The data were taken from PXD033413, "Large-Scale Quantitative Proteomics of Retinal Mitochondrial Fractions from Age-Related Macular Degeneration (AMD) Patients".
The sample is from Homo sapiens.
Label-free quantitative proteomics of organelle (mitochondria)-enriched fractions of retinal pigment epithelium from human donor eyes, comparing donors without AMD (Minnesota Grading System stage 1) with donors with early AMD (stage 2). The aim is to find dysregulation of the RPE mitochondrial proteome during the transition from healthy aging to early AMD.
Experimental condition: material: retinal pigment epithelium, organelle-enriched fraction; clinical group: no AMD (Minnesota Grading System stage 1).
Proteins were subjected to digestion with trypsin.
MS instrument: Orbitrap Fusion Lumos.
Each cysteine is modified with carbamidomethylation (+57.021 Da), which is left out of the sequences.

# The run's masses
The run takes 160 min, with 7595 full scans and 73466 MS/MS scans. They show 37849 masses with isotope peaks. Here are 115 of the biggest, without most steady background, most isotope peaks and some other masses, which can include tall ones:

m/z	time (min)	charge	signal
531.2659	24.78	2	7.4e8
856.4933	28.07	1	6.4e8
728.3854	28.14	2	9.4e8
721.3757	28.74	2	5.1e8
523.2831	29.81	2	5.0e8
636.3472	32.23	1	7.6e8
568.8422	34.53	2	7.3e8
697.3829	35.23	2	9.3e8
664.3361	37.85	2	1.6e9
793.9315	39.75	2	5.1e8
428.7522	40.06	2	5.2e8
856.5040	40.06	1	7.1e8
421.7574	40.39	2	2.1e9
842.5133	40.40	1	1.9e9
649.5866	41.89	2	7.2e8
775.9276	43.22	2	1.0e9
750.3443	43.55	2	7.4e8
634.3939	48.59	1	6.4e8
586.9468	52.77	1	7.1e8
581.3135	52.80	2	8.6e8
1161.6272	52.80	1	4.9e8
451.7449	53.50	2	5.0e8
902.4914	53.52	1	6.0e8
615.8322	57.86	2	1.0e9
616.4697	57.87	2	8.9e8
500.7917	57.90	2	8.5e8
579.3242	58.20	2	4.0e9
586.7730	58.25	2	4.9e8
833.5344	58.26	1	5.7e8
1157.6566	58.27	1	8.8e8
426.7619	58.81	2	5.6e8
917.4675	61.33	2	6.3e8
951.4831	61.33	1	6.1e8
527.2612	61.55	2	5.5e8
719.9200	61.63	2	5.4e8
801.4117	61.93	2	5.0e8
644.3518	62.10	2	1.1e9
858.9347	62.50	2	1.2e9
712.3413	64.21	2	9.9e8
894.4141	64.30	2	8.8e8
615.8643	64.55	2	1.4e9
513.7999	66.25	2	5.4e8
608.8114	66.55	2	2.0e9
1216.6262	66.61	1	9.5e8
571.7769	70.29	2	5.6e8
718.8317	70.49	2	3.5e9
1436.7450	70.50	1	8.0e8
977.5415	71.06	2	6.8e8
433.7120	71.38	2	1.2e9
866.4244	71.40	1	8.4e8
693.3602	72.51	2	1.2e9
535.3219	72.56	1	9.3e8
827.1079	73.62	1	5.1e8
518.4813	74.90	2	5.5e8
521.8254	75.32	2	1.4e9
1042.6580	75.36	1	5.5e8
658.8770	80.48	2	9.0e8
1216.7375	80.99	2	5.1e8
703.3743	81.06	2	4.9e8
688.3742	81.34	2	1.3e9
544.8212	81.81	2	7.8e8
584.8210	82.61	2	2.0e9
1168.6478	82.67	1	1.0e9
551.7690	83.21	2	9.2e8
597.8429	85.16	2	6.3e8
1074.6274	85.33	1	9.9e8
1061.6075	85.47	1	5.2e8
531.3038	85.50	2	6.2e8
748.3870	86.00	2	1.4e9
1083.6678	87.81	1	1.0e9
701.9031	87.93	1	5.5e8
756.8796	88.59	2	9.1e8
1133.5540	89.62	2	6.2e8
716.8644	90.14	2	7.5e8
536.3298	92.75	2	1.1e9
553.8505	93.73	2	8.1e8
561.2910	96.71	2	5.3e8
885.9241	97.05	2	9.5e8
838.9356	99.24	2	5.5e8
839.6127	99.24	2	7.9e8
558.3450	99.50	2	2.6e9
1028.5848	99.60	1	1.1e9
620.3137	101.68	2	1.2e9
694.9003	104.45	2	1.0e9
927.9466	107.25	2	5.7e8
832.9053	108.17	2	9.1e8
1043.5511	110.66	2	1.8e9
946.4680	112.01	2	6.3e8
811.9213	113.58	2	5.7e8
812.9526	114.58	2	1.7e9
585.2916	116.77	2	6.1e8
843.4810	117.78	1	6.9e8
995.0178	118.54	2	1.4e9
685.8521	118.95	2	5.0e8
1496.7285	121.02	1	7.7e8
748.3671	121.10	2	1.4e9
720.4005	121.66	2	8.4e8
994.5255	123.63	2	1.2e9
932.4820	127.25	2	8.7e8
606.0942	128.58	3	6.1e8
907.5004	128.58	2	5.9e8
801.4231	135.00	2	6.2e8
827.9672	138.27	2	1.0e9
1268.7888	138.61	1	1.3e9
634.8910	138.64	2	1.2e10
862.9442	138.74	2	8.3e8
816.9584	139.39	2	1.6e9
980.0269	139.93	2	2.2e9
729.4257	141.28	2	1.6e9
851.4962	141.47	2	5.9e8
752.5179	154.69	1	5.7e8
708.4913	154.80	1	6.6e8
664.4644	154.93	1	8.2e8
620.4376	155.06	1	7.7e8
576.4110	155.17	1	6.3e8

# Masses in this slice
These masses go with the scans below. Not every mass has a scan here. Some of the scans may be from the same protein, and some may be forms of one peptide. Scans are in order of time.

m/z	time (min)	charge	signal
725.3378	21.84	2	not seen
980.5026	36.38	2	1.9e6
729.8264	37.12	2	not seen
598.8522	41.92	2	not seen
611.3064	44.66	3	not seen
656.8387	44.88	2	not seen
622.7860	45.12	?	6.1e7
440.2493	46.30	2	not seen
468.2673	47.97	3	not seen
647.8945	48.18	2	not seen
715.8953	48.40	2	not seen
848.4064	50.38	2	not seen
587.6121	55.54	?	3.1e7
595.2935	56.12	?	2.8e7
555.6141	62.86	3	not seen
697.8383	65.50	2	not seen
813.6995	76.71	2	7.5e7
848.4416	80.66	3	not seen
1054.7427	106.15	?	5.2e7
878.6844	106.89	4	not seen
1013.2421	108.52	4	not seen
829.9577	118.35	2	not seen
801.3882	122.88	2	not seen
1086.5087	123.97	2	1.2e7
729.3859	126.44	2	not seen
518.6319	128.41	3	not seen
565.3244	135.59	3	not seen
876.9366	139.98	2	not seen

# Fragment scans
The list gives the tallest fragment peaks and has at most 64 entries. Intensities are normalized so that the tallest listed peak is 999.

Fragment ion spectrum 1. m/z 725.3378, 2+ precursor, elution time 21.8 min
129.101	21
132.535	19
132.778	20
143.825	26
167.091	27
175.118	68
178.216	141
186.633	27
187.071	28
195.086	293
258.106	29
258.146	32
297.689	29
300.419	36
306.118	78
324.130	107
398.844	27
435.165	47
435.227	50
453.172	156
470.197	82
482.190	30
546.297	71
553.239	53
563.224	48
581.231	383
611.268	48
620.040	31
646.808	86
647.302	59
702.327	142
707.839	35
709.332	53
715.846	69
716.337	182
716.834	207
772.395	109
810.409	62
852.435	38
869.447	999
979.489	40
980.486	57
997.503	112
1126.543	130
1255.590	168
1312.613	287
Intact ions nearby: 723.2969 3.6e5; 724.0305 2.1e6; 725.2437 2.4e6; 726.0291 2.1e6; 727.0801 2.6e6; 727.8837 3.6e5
Identified fragments:
869.447 → y8
581.231 → b5
195.086 → b2
1312.613 → y12
716.834 → parent-H2O²⁺ 13C
716.337 → parent-H2O²⁺
1255.590 → y11
453.172 → b4
1126.543 → y10
997.503 → y9
772.395 → y7
324.130 → b3
306.118 → b3-H2O
546.297 → y5
175.118 → y1
980.486 → y9-NH3
553.239 → a5
435.227 → y8²⁺
563.224 → b5-H2O
435.165 → b4-H2O
979.489 → y9-H2O
258.106 → int. EQ
187.071 → int. GE
167.091 → a2
Likeliest peptide: HGEEQPPETAAQR
Probability correct: 0.99
From: ERO1-like protein alpha (ERO1A, Q96HE7)

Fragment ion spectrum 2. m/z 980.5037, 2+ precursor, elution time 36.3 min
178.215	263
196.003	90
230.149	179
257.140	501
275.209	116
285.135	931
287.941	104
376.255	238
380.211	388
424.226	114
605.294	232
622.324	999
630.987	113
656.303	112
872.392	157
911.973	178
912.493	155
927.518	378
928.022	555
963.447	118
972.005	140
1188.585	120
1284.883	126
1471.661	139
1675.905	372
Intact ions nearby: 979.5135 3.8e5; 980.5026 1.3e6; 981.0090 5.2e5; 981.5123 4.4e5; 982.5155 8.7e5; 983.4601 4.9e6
Identified fragments:
285.135 → b2
257.140 → a2
380.211 → b3-H2O
1675.905 → y14
376.255 → y3
230.149 → int. TK
911.973 → y15²⁺
872.392 → b7
972.005 → parent-NH3²⁺
1471.661 → b12
275.209 → y2
656.303 → b5
Likeliest peptide: HFLEESEKEDLNITKK
Probability correct: 0.90
From: Metalloendopeptidase OMA1, mitochondrial (OMA1, Q96E52)

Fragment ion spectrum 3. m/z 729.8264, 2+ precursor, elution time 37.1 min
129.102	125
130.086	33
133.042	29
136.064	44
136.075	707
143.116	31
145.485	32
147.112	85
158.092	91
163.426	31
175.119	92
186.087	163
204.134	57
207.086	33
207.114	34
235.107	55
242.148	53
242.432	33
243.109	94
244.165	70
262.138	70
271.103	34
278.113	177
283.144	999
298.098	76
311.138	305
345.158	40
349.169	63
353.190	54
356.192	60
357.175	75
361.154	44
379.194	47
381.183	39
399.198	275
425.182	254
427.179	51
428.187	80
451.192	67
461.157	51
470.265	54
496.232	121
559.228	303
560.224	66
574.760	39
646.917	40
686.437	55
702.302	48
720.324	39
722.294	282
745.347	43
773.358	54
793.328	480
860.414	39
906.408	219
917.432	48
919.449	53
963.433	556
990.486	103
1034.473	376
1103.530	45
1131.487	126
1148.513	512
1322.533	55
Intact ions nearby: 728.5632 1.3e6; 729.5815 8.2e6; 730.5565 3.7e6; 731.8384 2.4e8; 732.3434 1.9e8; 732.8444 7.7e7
Identified fragments:
283.144 → a2
136.075 → imm Y
963.433 → y8
1148.513 → y10
793.328 → y6
1034.473 → y9
311.138 → b2
559.228 → y4
722.294 → y5
399.198 → y3
425.182 → b3
906.408 → y7
278.113 → int. YN
186.087 → int. NA
1131.487 → y10-NH3
129.102 → y1-H2O
243.109 → int. NAG
158.092 → int. NA-CO
147.112 → y1
298.098 → int. CH
262.138 → y2
356.192 → int. NAGL
235.107 → int. AY
242.148 → int. AGL
461.157 → int. YCH
574.760 → y10²⁺
381.183 → y3-H2O
207.114 → int. AY-CO
130.086 → y1-NH3
133.042 → imm C(cam)
Likeliest peptide: FYNAGLAYCHS[Formyl]K
Probability correct: 0.90
From: Retinol dehydrogenase 11 (RDH11, Q8TC12)

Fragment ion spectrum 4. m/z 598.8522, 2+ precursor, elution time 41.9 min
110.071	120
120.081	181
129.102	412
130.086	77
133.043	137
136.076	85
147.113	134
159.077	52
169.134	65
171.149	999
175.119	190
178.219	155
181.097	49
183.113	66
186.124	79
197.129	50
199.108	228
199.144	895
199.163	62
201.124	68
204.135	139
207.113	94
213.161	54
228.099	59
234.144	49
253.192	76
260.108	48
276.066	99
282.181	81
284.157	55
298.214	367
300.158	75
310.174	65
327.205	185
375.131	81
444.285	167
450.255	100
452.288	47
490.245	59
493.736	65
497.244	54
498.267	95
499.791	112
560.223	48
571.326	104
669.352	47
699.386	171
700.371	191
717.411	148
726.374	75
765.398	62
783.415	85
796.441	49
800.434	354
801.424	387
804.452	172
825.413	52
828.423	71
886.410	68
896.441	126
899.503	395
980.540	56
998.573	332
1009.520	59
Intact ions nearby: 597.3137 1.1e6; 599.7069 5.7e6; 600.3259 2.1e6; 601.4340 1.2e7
Identified fragments:
171.149 → a2
199.144 → b2
129.102 → y1-H2O
899.503 → y10
298.214 → b3
800.434 → y9
998.573 → y11
699.386 → y8
204.135 → y2
147.113 → y1
499.791 → y11²⁺
571.326 → y6
450.255 → y10²⁺
783.415 → y9-NH3
186.124 → y2-H2O
130.086 → y1-NH3
201.124 → int. VT
183.113 → int. VT-H2O
159.077 → int. TG
Likeliest peptide: VVVVTGANT[Dehydrated]GIGK
Probability correct: 0.85
From: Retinol dehydrogenase 11 (RDH11, Q8TC12)

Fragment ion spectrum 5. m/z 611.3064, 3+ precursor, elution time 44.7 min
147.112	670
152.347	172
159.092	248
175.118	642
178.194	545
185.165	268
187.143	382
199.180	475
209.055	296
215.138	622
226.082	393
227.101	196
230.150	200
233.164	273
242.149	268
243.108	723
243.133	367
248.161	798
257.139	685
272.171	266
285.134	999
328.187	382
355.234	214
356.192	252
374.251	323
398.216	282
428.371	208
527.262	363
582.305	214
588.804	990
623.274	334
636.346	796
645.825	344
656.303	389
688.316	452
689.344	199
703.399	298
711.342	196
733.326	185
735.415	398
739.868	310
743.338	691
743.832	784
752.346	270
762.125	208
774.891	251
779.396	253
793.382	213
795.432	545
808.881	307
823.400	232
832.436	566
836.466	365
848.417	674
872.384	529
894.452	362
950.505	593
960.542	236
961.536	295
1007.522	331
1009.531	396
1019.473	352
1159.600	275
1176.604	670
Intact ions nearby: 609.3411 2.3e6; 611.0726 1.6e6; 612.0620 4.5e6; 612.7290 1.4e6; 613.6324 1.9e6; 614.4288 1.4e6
Compared with scan 2, this peptide measures about 128.10 Da lighter. Recurring here: that scan's b2, b5 and b7. Shifted by that mass: scan 2's y2 to 147.112 (y1 here), y3 to 248.161 (y2 here).
Identified fragments:
285.134 → b2
588.804 → y10²⁺
248.161 → y2
743.338 → b6
257.139 → a2
147.112 → y1
1176.604 → y10
832.436 → y7
872.384 → b7
656.303 → b5
527.262 → b4
703.399 → y6
398.216 → b3
1159.600 → y10-NH3
960.542 → y8
230.150 → y2-H2O
Likeliest peptide: HFLEESEKEDLNITK
Probability correct: 0.99
From: Metalloendopeptidase OMA1, mitochondrial (OMA1, Q96E52)

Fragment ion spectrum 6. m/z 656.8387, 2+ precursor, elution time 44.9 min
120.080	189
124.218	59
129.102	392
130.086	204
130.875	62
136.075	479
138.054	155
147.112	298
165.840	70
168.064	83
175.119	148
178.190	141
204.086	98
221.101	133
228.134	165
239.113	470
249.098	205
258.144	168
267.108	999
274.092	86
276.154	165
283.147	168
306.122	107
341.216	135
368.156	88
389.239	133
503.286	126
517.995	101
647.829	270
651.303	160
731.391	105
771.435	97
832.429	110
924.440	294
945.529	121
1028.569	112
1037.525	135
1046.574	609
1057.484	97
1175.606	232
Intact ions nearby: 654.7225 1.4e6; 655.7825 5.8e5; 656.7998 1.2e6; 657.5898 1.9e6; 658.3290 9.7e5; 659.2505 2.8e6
Identified fragments:
267.108 → b2
1046.574 → y9
239.113 → a2
129.102 → y1-H2O
147.112 → y1
924.440 → b8
647.829 → parent-H2O²⁺
1175.606 → y10
249.098 → b2-H2O
130.086 → y1-NH3
258.144 → y2-H2O
276.154 → y2
228.134 → int. LN
341.216 → int. LNL
1037.525 → b9
389.239 → y3
503.286 → y4
945.529 → y8
1028.569 → y9-H2O
832.429 → y7
731.391 → y6
368.156 → b3
Likeliest peptide: HETLTS[Formyl]LNLEK
Probability correct: 0.85
From: Protein FAM162A (FAM162A, Q96A26)

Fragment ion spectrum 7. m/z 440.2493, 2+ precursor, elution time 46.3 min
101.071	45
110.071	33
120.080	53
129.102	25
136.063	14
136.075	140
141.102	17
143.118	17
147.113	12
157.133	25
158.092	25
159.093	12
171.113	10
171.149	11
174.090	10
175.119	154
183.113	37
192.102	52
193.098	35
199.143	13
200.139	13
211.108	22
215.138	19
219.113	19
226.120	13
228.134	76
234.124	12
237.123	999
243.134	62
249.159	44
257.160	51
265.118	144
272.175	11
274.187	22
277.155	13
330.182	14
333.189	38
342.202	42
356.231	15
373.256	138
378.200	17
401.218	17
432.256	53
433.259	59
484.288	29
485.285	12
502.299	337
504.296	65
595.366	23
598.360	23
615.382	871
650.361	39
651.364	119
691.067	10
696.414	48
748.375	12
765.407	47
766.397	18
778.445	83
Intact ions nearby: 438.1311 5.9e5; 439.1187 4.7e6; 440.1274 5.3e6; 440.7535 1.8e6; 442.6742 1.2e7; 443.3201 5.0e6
Identified fragments:
237.123 → a2
615.382 → y5
502.299 → y4
175.119 → y1
265.118 → b2
136.075 → imm Y
373.256 → y3
778.445 → y6
243.134 → int. LE
257.160 → y2-NH3
249.159 → int. YL-CO
342.202 → int. LEV
484.288 → y4-H2O
158.092 → y1-NH3
598.360 → y5-NH3
274.187 → y2
215.138 → int. LE-CO
378.200 → b3
356.231 → y3-NH3
199.143 → int. VV
277.155 → int. YL
171.149 → int. VV-CO
Likeliest peptide: TYLEVVR
Probability correct: 0.99
From: E3 UFM1-protein ligase 1 (UFL1, O94874)

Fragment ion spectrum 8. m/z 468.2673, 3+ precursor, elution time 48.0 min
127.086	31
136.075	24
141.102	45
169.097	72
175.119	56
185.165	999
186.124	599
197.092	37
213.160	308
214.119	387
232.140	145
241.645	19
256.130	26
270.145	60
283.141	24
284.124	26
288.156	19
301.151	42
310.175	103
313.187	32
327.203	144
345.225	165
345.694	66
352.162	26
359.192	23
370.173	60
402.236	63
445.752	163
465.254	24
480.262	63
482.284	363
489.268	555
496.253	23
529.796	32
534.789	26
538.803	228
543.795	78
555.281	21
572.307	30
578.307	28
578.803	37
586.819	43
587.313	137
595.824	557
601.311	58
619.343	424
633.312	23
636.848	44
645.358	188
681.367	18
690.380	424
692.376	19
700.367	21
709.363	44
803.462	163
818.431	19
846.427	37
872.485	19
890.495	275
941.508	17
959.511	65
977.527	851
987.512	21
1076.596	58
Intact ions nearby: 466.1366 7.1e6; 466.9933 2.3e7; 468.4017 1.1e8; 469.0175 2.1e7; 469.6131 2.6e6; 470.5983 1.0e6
Identified fragments:
185.165 → a2
977.527 → y9
186.124 → int. VN-CO
595.824 → y11²⁺
489.268 → y9²⁺
619.343 → y5
690.380 → y6
214.119 → int. VN
482.284 → y4
213.160 → b2
890.495 → y8
538.803 → y10²⁺
645.358 → y12²⁺
345.225 → y3
445.752 → y8²⁺
803.462 → y7
232.140 → y2
327.203 → b3
587.313 → y11-NH3²⁺
310.175 → y5²⁺
345.694 → y6²⁺
959.511 → y9-H2O
480.262 → y9-H2O²⁺
402.236 → y7²⁺
270.145 → int. SSL-H2O
1076.596 → y10
175.119 → y1
636.848 → y12-NH3²⁺
586.819 → y11-H2O²⁺
301.151 → int. NVS
313.187 → int. VNV
529.796 → b10²⁺
283.141 → int. NVS-H2O
465.254 → y4-NH3
359.192 → int. SSLA
288.156 → int. SSL
872.485 → y8-H2O
241.645 → y4²⁺
Likeliest peptide: IVNVSSLAHHLGR
Probability correct: 0.99
From: Retinol dehydrogenase 11 (RDH11, Q8TC12)

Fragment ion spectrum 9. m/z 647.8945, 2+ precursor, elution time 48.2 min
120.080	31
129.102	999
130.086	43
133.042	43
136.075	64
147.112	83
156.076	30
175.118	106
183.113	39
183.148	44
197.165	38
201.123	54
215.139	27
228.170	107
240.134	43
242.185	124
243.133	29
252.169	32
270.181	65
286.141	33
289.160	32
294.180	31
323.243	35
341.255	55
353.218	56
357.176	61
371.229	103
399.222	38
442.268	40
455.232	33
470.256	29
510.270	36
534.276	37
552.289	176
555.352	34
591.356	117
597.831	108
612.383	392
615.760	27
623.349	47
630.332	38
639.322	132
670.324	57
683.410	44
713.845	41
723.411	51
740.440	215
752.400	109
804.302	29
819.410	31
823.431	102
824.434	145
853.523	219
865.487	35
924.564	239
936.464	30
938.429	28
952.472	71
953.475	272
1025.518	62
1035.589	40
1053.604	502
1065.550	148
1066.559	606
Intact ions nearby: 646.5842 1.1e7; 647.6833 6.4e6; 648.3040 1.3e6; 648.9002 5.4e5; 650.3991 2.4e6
Identified fragments:
1053.604 → y9
612.383 → y5
924.564 → y8
853.523 → y7
740.440 → y6
242.185 → b2
591.356 → y10²⁺
175.118 → y1
371.229 → b3
353.218 → b3-H2O
723.411 → y6-NH3
683.410 → b6
1035.589 → y9-H2O
442.268 → b4
555.352 → b5
289.160 → y2
Likeliest peptide: LKEALQPLINR
Probability correct: 0.99
From: Dedicator of cytokinesis protein 7 (DOCK7, Q96N67)

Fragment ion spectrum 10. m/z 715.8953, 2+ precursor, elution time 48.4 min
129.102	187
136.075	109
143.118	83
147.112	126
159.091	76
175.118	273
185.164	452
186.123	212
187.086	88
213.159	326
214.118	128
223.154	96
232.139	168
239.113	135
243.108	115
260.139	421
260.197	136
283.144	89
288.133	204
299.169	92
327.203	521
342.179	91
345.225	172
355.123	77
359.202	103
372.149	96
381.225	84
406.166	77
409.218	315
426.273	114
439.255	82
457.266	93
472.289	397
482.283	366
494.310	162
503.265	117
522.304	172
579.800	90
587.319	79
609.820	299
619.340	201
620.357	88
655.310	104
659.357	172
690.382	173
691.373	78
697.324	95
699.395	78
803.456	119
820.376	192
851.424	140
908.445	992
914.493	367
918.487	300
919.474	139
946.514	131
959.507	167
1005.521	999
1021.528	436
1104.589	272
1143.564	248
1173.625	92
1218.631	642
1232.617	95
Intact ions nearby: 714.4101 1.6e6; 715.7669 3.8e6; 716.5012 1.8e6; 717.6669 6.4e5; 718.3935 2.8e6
Against scan 8, the neutral mass is about 28.00 Da heavier. The peaks in common include that scan's b3, y1, y2, y3, y4, y5, y6 and y7. Shifted by that mass, divided by the ion's charge: scan 8's y8 to 918.487, y9 to 1005.521, y9²⁺ to 503.265, y10 to 1104.589, y11²⁺ to 609.820.
Identified fragments:
1005.521 → y9
1218.631 → y11
327.203 → b3
185.164 → a2
482.283 → y4
213.159 → b2
918.487 → y8
609.820 → y11²⁺
175.118 → y1
1104.589 → y10
186.123 → int. VN-CO
619.340 → y5
690.382 → y6
659.357 → y12²⁺
345.225 → y3
232.139 → y2
214.118 → int. VN
803.456 → y7
503.265 → y9²⁺
426.273 → b4
Likeliest peptide: IVNVSS[Formyl]LAHHLGR
Probability correct: 0.90
From: Retinol dehydrogenase 11 (RDH11, Q8TC12)

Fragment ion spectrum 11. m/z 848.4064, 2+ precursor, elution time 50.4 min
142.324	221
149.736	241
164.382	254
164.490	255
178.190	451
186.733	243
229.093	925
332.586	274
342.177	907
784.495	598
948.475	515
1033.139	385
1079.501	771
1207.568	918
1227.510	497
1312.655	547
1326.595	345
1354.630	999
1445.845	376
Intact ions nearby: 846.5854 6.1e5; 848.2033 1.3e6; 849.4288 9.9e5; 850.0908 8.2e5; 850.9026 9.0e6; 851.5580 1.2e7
Identified fragments:
1354.630 → y11
229.093 → b2
1207.568 → y10
342.177 → b3
1079.501 → y9
948.475 → y8
Likeliest peptide: NNLFQMSNSDIKER
Probability correct: 0.90
From: Transmembrane anterior posterior transformation protein 1 homolog (TAPT1, Q6NXT6)

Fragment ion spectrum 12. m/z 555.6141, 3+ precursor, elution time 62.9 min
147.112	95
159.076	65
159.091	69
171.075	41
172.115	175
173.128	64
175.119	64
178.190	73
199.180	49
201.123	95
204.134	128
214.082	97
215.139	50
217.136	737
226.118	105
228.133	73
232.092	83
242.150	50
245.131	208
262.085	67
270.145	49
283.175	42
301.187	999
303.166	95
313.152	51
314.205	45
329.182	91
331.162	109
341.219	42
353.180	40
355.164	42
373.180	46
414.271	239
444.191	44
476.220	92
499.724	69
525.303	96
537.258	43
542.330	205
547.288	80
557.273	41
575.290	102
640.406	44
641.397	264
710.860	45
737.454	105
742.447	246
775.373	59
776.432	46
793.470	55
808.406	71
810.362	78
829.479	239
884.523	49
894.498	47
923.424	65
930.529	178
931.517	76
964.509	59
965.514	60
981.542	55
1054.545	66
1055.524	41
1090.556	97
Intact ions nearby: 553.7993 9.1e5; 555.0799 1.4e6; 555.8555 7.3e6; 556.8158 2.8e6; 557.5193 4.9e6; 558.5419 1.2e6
Identified fragments:
301.187 → y3
217.136 → a2
641.397 → y6
742.447 → y7
414.271 → y4
829.479 → y8
245.131 → b2
542.330 → y5
930.529 → y9
204.134 → y2
331.162 → int. SSGV
575.290 → b6
214.082 → int. SSG-H2O
1090.556 → y10
525.303 → y5-NH3
201.123 → int. LS
147.112 → y1
476.220 → b5
329.182 → int. TVQ
232.092 → int. SSG
547.288 → a6
228.133 → int. VQ
262.085 → int. CT
173.128 → int. LS-CO
242.150 → int. QL
710.860 → y14²⁺
341.219 → int. VQL
283.175 → y3-H2O
557.273 → b6-H2O
Likeliest peptide: MLSSGVCTSTVQLPGK
Probability correct: 0.99
From: Retinol dehydrogenase 11 (RDH11, Q8TC12)

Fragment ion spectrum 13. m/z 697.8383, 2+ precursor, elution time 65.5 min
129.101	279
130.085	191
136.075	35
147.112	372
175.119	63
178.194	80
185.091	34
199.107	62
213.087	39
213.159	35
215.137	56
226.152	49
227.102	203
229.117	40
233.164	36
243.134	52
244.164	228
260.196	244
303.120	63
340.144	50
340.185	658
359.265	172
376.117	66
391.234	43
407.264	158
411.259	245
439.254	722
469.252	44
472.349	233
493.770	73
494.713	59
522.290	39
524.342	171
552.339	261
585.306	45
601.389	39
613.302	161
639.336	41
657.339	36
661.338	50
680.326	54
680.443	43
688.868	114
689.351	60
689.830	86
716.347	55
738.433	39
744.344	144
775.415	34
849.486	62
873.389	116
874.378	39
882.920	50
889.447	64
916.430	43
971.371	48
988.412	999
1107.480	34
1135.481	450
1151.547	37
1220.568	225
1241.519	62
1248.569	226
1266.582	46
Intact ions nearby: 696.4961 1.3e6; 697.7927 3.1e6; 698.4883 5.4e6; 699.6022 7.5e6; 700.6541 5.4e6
Identified fragments:
988.412 → b8
1135.481 → b9
147.112 → y1
129.101 → y1-H2O
260.196 → y2
1248.569 → b10
1220.568 → a10
130.085 → y1-NH3
613.302 → b5
407.264 → y3
744.344 → b6
873.389 → b7
376.117 → int. MED
494.713 → b8²⁺
716.347 → a6
585.306 → a5
522.290 → y4
1107.480 → a9
Likeliest peptide: NRENVMEDFLK
Probability correct: 0.99
From: 6-phosphofructo-2-kinase/fructose-2,6-bisphosphatase 2 (PFKFB2, O60825)

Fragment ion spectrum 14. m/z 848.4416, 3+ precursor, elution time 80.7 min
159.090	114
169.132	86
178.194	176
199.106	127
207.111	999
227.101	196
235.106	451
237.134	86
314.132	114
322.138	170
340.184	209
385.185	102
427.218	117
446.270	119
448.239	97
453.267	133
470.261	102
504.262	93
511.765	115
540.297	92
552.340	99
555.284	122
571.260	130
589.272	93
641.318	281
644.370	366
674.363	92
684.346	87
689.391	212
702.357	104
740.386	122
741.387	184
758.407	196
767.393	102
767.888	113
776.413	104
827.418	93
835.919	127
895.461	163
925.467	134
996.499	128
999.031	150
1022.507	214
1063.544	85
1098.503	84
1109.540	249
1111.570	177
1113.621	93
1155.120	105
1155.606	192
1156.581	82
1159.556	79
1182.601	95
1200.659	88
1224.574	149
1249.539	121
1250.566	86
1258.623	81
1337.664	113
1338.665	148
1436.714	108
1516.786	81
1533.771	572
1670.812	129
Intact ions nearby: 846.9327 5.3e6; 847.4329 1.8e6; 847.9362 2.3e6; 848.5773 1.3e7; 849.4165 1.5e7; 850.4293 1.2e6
Identified fragments:
207.111 → a2
1533.771 → y14
235.106 → b2
641.318 → y5
1109.540 → y10
1022.507 → y9
689.391 → int. PELIVH
340.184 → int. PEL
227.101 → int. PE
1111.570 → y20²⁺
322.138 → b3
1224.574 → y11
1338.665 → y12 13C
925.467 → y8
453.267 → int. PELI
1670.812 → y15
835.919 → y15²⁺
199.106 → int. PE-CO
740.386 → y6
555.284 → y10²⁺
427.218 → int. SPEL
511.765 → y9²⁺
314.132 → int. SPE
767.888 → y14²⁺ 13C
1337.664 → y12
1436.714 → y13
1155.120 → y21²⁺
767.393 → y14²⁺
827.418 → y15-NH3²⁺
504.262 → y4
237.134 → int. VH
Likeliest peptide: AYSPELIVHPVLDSPNAVHEVEK
Probability correct: 0.99
From: ATP-dependent (S)-NAD(P)H-hydrate dehydratase (NAXD, Q8IW45)

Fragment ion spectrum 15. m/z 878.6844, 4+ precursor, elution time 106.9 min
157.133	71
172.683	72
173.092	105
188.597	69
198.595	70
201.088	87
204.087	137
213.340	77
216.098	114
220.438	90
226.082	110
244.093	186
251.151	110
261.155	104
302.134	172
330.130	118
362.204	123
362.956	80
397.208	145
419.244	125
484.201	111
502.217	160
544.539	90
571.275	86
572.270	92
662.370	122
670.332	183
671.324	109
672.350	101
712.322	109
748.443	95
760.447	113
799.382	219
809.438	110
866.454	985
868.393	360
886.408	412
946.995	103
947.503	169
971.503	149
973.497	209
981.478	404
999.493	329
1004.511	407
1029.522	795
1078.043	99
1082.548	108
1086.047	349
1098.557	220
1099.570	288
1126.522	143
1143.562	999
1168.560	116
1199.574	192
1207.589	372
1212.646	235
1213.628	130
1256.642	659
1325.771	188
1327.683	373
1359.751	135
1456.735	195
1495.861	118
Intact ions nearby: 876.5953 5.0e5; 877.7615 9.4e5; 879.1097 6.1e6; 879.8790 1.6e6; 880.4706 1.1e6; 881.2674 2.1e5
Identified fragments:
886.408 → b8
1004.511 → y18²⁺
981.478 → b9-H2O
1207.589 → y21²⁺
868.393 → b8-H2O
1086.047 → y19²⁺
999.493 → b9
1098.557 → b10
799.382 → b7
1325.771 → y11
244.093 → int. GEG
670.332 → b6
947.503 → y17²⁺ 13C
362.204 → y3
1495.861 → y13
226.082 → int. GEG-H2O
671.324 → b12²⁺
173.092 → y3-NH3²⁺
261.155 → y2
946.995 → y17²⁺
748.443 → y13²⁺
Likeliest peptide: FAHTNVESLVNEYDD[Dehydrated]NGEGIILFRPSHLTNK
Probability correct: 0.30
Also possible: FAHTNVESLVNEYD[Dehydrated]DNGEGIILFRPSHLTNK - 0.05
These differ only in where the modification sits.
From: Protein disulfide-isomerase A3 (PDIA3, P30101), if the peptide is right

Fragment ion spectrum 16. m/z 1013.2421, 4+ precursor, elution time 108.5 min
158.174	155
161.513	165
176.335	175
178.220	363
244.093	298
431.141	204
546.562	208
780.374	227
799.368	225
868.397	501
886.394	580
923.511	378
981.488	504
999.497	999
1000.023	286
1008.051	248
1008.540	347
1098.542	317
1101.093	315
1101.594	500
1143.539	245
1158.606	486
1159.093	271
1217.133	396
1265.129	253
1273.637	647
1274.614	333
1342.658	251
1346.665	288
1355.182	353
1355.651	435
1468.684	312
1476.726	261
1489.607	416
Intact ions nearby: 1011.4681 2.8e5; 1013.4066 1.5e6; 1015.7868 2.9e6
Identified fragments:
999.497 → b9
1273.637 → y22²⁺
886.394 → b8
981.488 → b9-H2O
868.397 → b8-H2O
1101.594 → y19²⁺ 13C
1158.606 → y20²⁺
1355.182 → y23²⁺
1098.542 → b10
1101.093 → y19²⁺
244.093 → int. NE
1346.665 → y23-NH3²⁺
1476.726 → y25²⁺
1265.129 → y22-NH3²⁺
1008.051 → y17²⁺
780.374 → y6
799.368 → b7
Likeliest peptide: FAHTNVESLVNEYDDN[Deamidated]GEGIILFRPSHLTNKFEDK
Probability correct: 0.30
Also possible: FAHTNVESLVNEYDDNGEGIILFRPSHLTN[Deamidated]KFEDK - 0.10
These differ only in where the modification sits.
From: Protein disulfide-isomerase A3 (PDIA3, P30101), if the peptide is right

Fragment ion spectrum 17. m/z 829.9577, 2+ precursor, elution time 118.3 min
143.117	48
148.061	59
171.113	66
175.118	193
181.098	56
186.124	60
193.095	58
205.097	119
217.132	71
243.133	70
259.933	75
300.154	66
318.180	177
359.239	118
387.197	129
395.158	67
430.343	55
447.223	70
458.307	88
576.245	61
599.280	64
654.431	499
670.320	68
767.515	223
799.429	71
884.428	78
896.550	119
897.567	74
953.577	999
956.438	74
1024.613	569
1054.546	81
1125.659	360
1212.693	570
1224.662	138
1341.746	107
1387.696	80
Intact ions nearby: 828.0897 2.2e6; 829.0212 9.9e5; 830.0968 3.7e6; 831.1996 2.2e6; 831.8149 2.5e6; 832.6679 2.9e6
Identified fragments:
953.577 → y9
1212.693 → y12
1024.613 → y10
654.431 → y6
1125.659 → y11
767.515 → y7
175.118 → y1
318.180 → b3
205.097 → b2
896.550 → y8
359.239 → y3
1341.746 → y13
458.307 → y4
447.223 → b4
243.133 → int. LE
171.113 → int. GL
300.154 → int. GLE
143.117 → int. GL-CO
Likeliest peptide: FGLESTAGEIPVVAIR
Probability correct: 0.99
From: Protein disulfide-isomerase A3 (PDIA3, P30101)

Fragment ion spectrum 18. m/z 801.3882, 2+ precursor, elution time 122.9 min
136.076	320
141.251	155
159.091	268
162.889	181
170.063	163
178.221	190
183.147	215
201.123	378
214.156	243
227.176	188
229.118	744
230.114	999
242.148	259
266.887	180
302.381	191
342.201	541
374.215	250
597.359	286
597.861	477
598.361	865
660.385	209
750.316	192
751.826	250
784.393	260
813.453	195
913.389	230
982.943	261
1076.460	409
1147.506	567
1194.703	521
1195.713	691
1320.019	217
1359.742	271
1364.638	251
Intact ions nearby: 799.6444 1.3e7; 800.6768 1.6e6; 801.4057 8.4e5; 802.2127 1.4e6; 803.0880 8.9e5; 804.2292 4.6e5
Identified fragments:
229.118 → b2
1147.506 → y9
342.201 → b3
1076.460 → y8
201.123 → a2
136.076 → imm Y
913.389 → y7
750.316 → y6
Likeliest peptide: DLLIAYYD[Dehydrated]VDYEK
Probability correct: 0.45
Also possible: DLLIAYYDVD[Dehydrated]YEK - 0.40; DLLIAYYDVDYE[Dehydrated]K - 0.05
These differ only in where the modification sits.
From: Protein disulfide-isomerase A3 (PDIA3, P30101)

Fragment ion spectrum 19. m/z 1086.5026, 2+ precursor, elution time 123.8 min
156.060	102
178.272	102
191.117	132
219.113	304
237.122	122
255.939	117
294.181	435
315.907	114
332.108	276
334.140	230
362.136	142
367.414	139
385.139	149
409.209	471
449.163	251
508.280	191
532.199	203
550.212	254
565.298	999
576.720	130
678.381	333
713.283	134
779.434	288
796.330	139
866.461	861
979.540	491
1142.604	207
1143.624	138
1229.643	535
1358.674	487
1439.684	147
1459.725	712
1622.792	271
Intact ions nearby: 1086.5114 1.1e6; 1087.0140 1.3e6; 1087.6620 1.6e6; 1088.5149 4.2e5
Identified fragments:
565.298 → y5
866.461 → y8
1459.725 → y13
1229.643 → y11
979.540 → y9
1358.674 → y12
409.209 → y3
294.181 → y2
678.381 → y6
219.113 → b2
779.434 → y7
332.108 → int. DDT
1622.792 → y14
550.212 → b5
449.163 → b4
334.140 → b3
1142.604 → y10
532.199 → b5-H2O
508.280 → y4
796.330 → b7-H2O
713.283 → b6
191.117 → a2
Likeliest peptide: FADDTYTESYISTIGVDFK
Probability correct: 0.99
From: Ras-related protein Rab-1A (RAB1A, P62820) (or a close relative)

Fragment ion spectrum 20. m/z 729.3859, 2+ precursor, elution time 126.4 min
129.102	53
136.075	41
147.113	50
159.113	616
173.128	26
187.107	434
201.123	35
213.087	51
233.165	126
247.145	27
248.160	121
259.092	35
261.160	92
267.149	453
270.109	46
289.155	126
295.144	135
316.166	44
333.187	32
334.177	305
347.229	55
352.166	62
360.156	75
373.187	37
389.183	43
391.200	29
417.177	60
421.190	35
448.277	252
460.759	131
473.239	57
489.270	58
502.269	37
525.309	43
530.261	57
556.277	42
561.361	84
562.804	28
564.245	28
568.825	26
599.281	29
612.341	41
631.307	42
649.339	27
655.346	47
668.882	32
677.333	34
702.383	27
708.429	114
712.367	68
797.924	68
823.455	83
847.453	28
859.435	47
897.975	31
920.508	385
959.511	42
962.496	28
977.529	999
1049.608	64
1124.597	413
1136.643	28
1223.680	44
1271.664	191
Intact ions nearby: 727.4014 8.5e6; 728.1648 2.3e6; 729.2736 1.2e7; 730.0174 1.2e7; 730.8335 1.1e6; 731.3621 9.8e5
Identified fragments:
977.529 → y9
159.113 → a2
267.149 → int. FF-CO
187.107 → b2
1124.597 → y10
920.508 → y8
334.177 → b3
448.277 → y4
1271.664 → y11
295.144 → int. FF
460.759 → y8²⁺
233.165 → int. FI-CO
248.160 → y2
708.429 → y6
261.160 → int. FI
561.361 → y5
823.455 → y7
360.156 → int. PDF
352.166 → int. FFG
417.177 → int. FGPD
489.270 → y9²⁺
473.239 → int. PDFI
347.229 → y3
129.102 → y1-H2O
213.087 → int. PD
147.113 → y1
270.109 → int. GPD
316.166 → b3-H2O
959.511 → y9-H2O
201.123 → int. TV
562.804 → y10²⁺
247.145 → int. VF
173.128 → int. TV-CO
Likeliest peptide: SVFFGPDFITVTK
Probability correct: 0.99
From: NFU1 iron-sulfur cluster scaffold homolog, mitochondrial (NFU1, Q9UMS0)

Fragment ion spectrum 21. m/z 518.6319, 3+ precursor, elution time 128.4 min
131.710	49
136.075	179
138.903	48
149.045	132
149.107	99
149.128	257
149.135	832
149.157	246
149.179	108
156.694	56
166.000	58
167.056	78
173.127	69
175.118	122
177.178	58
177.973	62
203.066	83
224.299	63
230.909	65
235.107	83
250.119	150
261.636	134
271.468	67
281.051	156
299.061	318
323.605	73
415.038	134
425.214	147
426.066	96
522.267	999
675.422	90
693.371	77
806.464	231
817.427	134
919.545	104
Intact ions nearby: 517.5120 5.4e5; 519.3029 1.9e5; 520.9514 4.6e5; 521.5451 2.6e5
Identified fragments:
522.267 → y4
806.464 → b7
136.075 → imm Y
425.214 → y3
261.636 → y4²⁺
175.118 → y1
919.545 → b8
675.422 → b6
Likeliest peptide: TPHLLLMLLPSYR
Probability correct: 0.99
From: Transforming growth factor beta-2 proprotein (TGFB2, P61812)

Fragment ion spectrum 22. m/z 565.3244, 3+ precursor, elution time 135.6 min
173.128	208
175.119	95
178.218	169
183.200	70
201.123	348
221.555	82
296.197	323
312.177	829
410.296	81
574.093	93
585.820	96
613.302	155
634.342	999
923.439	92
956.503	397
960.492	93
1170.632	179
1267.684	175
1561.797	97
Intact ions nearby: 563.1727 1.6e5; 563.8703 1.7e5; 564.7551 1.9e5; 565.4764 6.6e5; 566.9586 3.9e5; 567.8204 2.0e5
Identified fragments:
634.342 → y11²⁺
312.177 → y2
201.123 → b2
296.197 → b3-H2O
173.128 → a2
1170.632 → y10
1267.684 → y11
613.302 → y5
585.820 → y10²⁺
175.119 → y1
960.492 → y8
Likeliest peptide: ISIIPPLFTVSVDHR
Probability correct: 0.99
From: Translocon-associated protein subunit delta (SSR4, P51571)

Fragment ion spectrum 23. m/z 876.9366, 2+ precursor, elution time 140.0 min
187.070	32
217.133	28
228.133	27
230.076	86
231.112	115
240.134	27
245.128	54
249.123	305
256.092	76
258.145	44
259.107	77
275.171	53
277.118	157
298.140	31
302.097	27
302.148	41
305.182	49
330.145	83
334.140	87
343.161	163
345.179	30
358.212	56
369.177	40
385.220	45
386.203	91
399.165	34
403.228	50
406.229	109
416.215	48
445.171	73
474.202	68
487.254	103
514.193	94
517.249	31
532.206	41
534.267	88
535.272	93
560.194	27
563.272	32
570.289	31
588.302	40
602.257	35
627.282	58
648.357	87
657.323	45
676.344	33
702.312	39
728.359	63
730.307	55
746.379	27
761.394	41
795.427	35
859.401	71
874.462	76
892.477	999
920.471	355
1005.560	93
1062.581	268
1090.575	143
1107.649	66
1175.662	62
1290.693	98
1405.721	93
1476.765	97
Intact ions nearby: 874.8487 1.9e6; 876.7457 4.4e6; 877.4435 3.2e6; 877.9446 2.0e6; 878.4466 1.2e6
Identified fragments:
892.477 → y8
249.123 → a2
1062.581 → y10
277.118 → b2
406.229 → y4
487.254 → int. PFLE
1290.693 → y12
1476.765 → y14
1405.721 → y13
535.272 → y5
1005.560 → y9
334.140 → int. FAD
648.357 → y6
330.145 → b3-H2O
259.107 → b2-H2O
874.462 → y8-H2O
445.171 → b4-H2O
1175.662 → y11
358.212 → int. IPF
730.307 → b7-H2O
245.128 → int. PF
305.182 → y3
588.302 → int. PFLET
795.427 → y7
187.070 → int. AD
217.133 → int. PF-CO
560.194 → b5-H2O
302.097 → int. ADS[Formyl]
Likeliest peptide: EFADS[Formyl]LGIPFLETSAK
Probability correct: 0.90
From: Ras-related protein Rab-1A (RAB1A, P62820) (or a close relative)

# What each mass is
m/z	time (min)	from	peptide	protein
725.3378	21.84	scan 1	HGEEQPPETAAQR	ERO1A
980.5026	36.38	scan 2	HFLEESEKEDLNITKK	OMA1
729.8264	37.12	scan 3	FYNAGLAYCHS[Formyl]K	RDH11
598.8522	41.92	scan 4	VVVVTGANT[Dehydrated]GIGK	RDH11
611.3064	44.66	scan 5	HFLEESEKEDLNITK	OMA1
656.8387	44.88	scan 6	HETLTS[Formyl]LNLEK	FAM162A
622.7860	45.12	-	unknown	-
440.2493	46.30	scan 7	TYLEVVR	UFL1
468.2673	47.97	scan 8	IVNVSSLAHHLGR	RDH11
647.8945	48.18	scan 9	LKEALQPLINR	DOCK7
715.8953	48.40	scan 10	IVNVSS[Formyl]LAHHLGR	RDH11
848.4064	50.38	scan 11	NNLFQMSNSDIKER	TAPT1
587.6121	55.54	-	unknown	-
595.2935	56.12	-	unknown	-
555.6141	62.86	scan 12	MLSSGVCTSTVQLPGK	RDH11
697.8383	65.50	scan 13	NRENVMEDFLK	PFKFB2
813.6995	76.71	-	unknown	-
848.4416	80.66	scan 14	AYSPELIVHPVLDSPNAVHEVEK	NAXD
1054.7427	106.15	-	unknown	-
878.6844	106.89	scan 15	FAHTNVESLVNEYDD[Dehydrated]NGEGIILFRPSHLTNK (only a guess)	PDIA3, if the peptide is right
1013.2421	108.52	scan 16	FAHTNVESLVNEYDDN[Deamidated]GEGIILFRPSHLTNKFEDK (only a guess)	PDIA3, if the peptide is right
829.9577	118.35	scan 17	FGLESTAGEIPVVAIR	PDIA3
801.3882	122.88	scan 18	DLLIAYYD[Dehydrated]VDYEK (site uncertain)	PDIA3
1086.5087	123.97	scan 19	FADDTYTESYISTIGVDFK	RAB1A (or a close relative)
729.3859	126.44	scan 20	SVFFGPDFITVTK	NFU1
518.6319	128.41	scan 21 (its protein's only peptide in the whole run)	TPHLLLMLLPSYR	TGFB2 (rests on one peptide)
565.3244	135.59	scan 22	ISIIPPLFTVSVDHR	SSR4
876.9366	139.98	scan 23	EFADS[Formyl]LGIPFLETSAK	RAB1A (or a close relative)

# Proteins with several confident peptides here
- Scans 2 and 5: 2 peptides of Metalloendopeptidase OMA1, mitochondrial (OMA1, Q96E52). These scans cover residues 483-498 of its 524 residues.
- Scans 3, 4, 8, 10 and 12: 4 peptides of Retinol dehydrogenase 11 (RDH11, Q8TC12). These scans cover residues 27-55, 172-184 and 195-206 of its 318 residues.
- Scans 17 and 18: 2 peptides of Protein disulfide-isomerase A3 (PDIA3, P30101). These scans cover residues 259-271 and 314-329 of its 505 residues. Scans 15 and 16 may belong here too.
- Scans 19 and 23: 2 peptides of Ras-related protein Rab-1A (RAB1A, P62820). These scans cover residues 31-49 and 141-156 of its 205 residues. Each could also come from a close relative.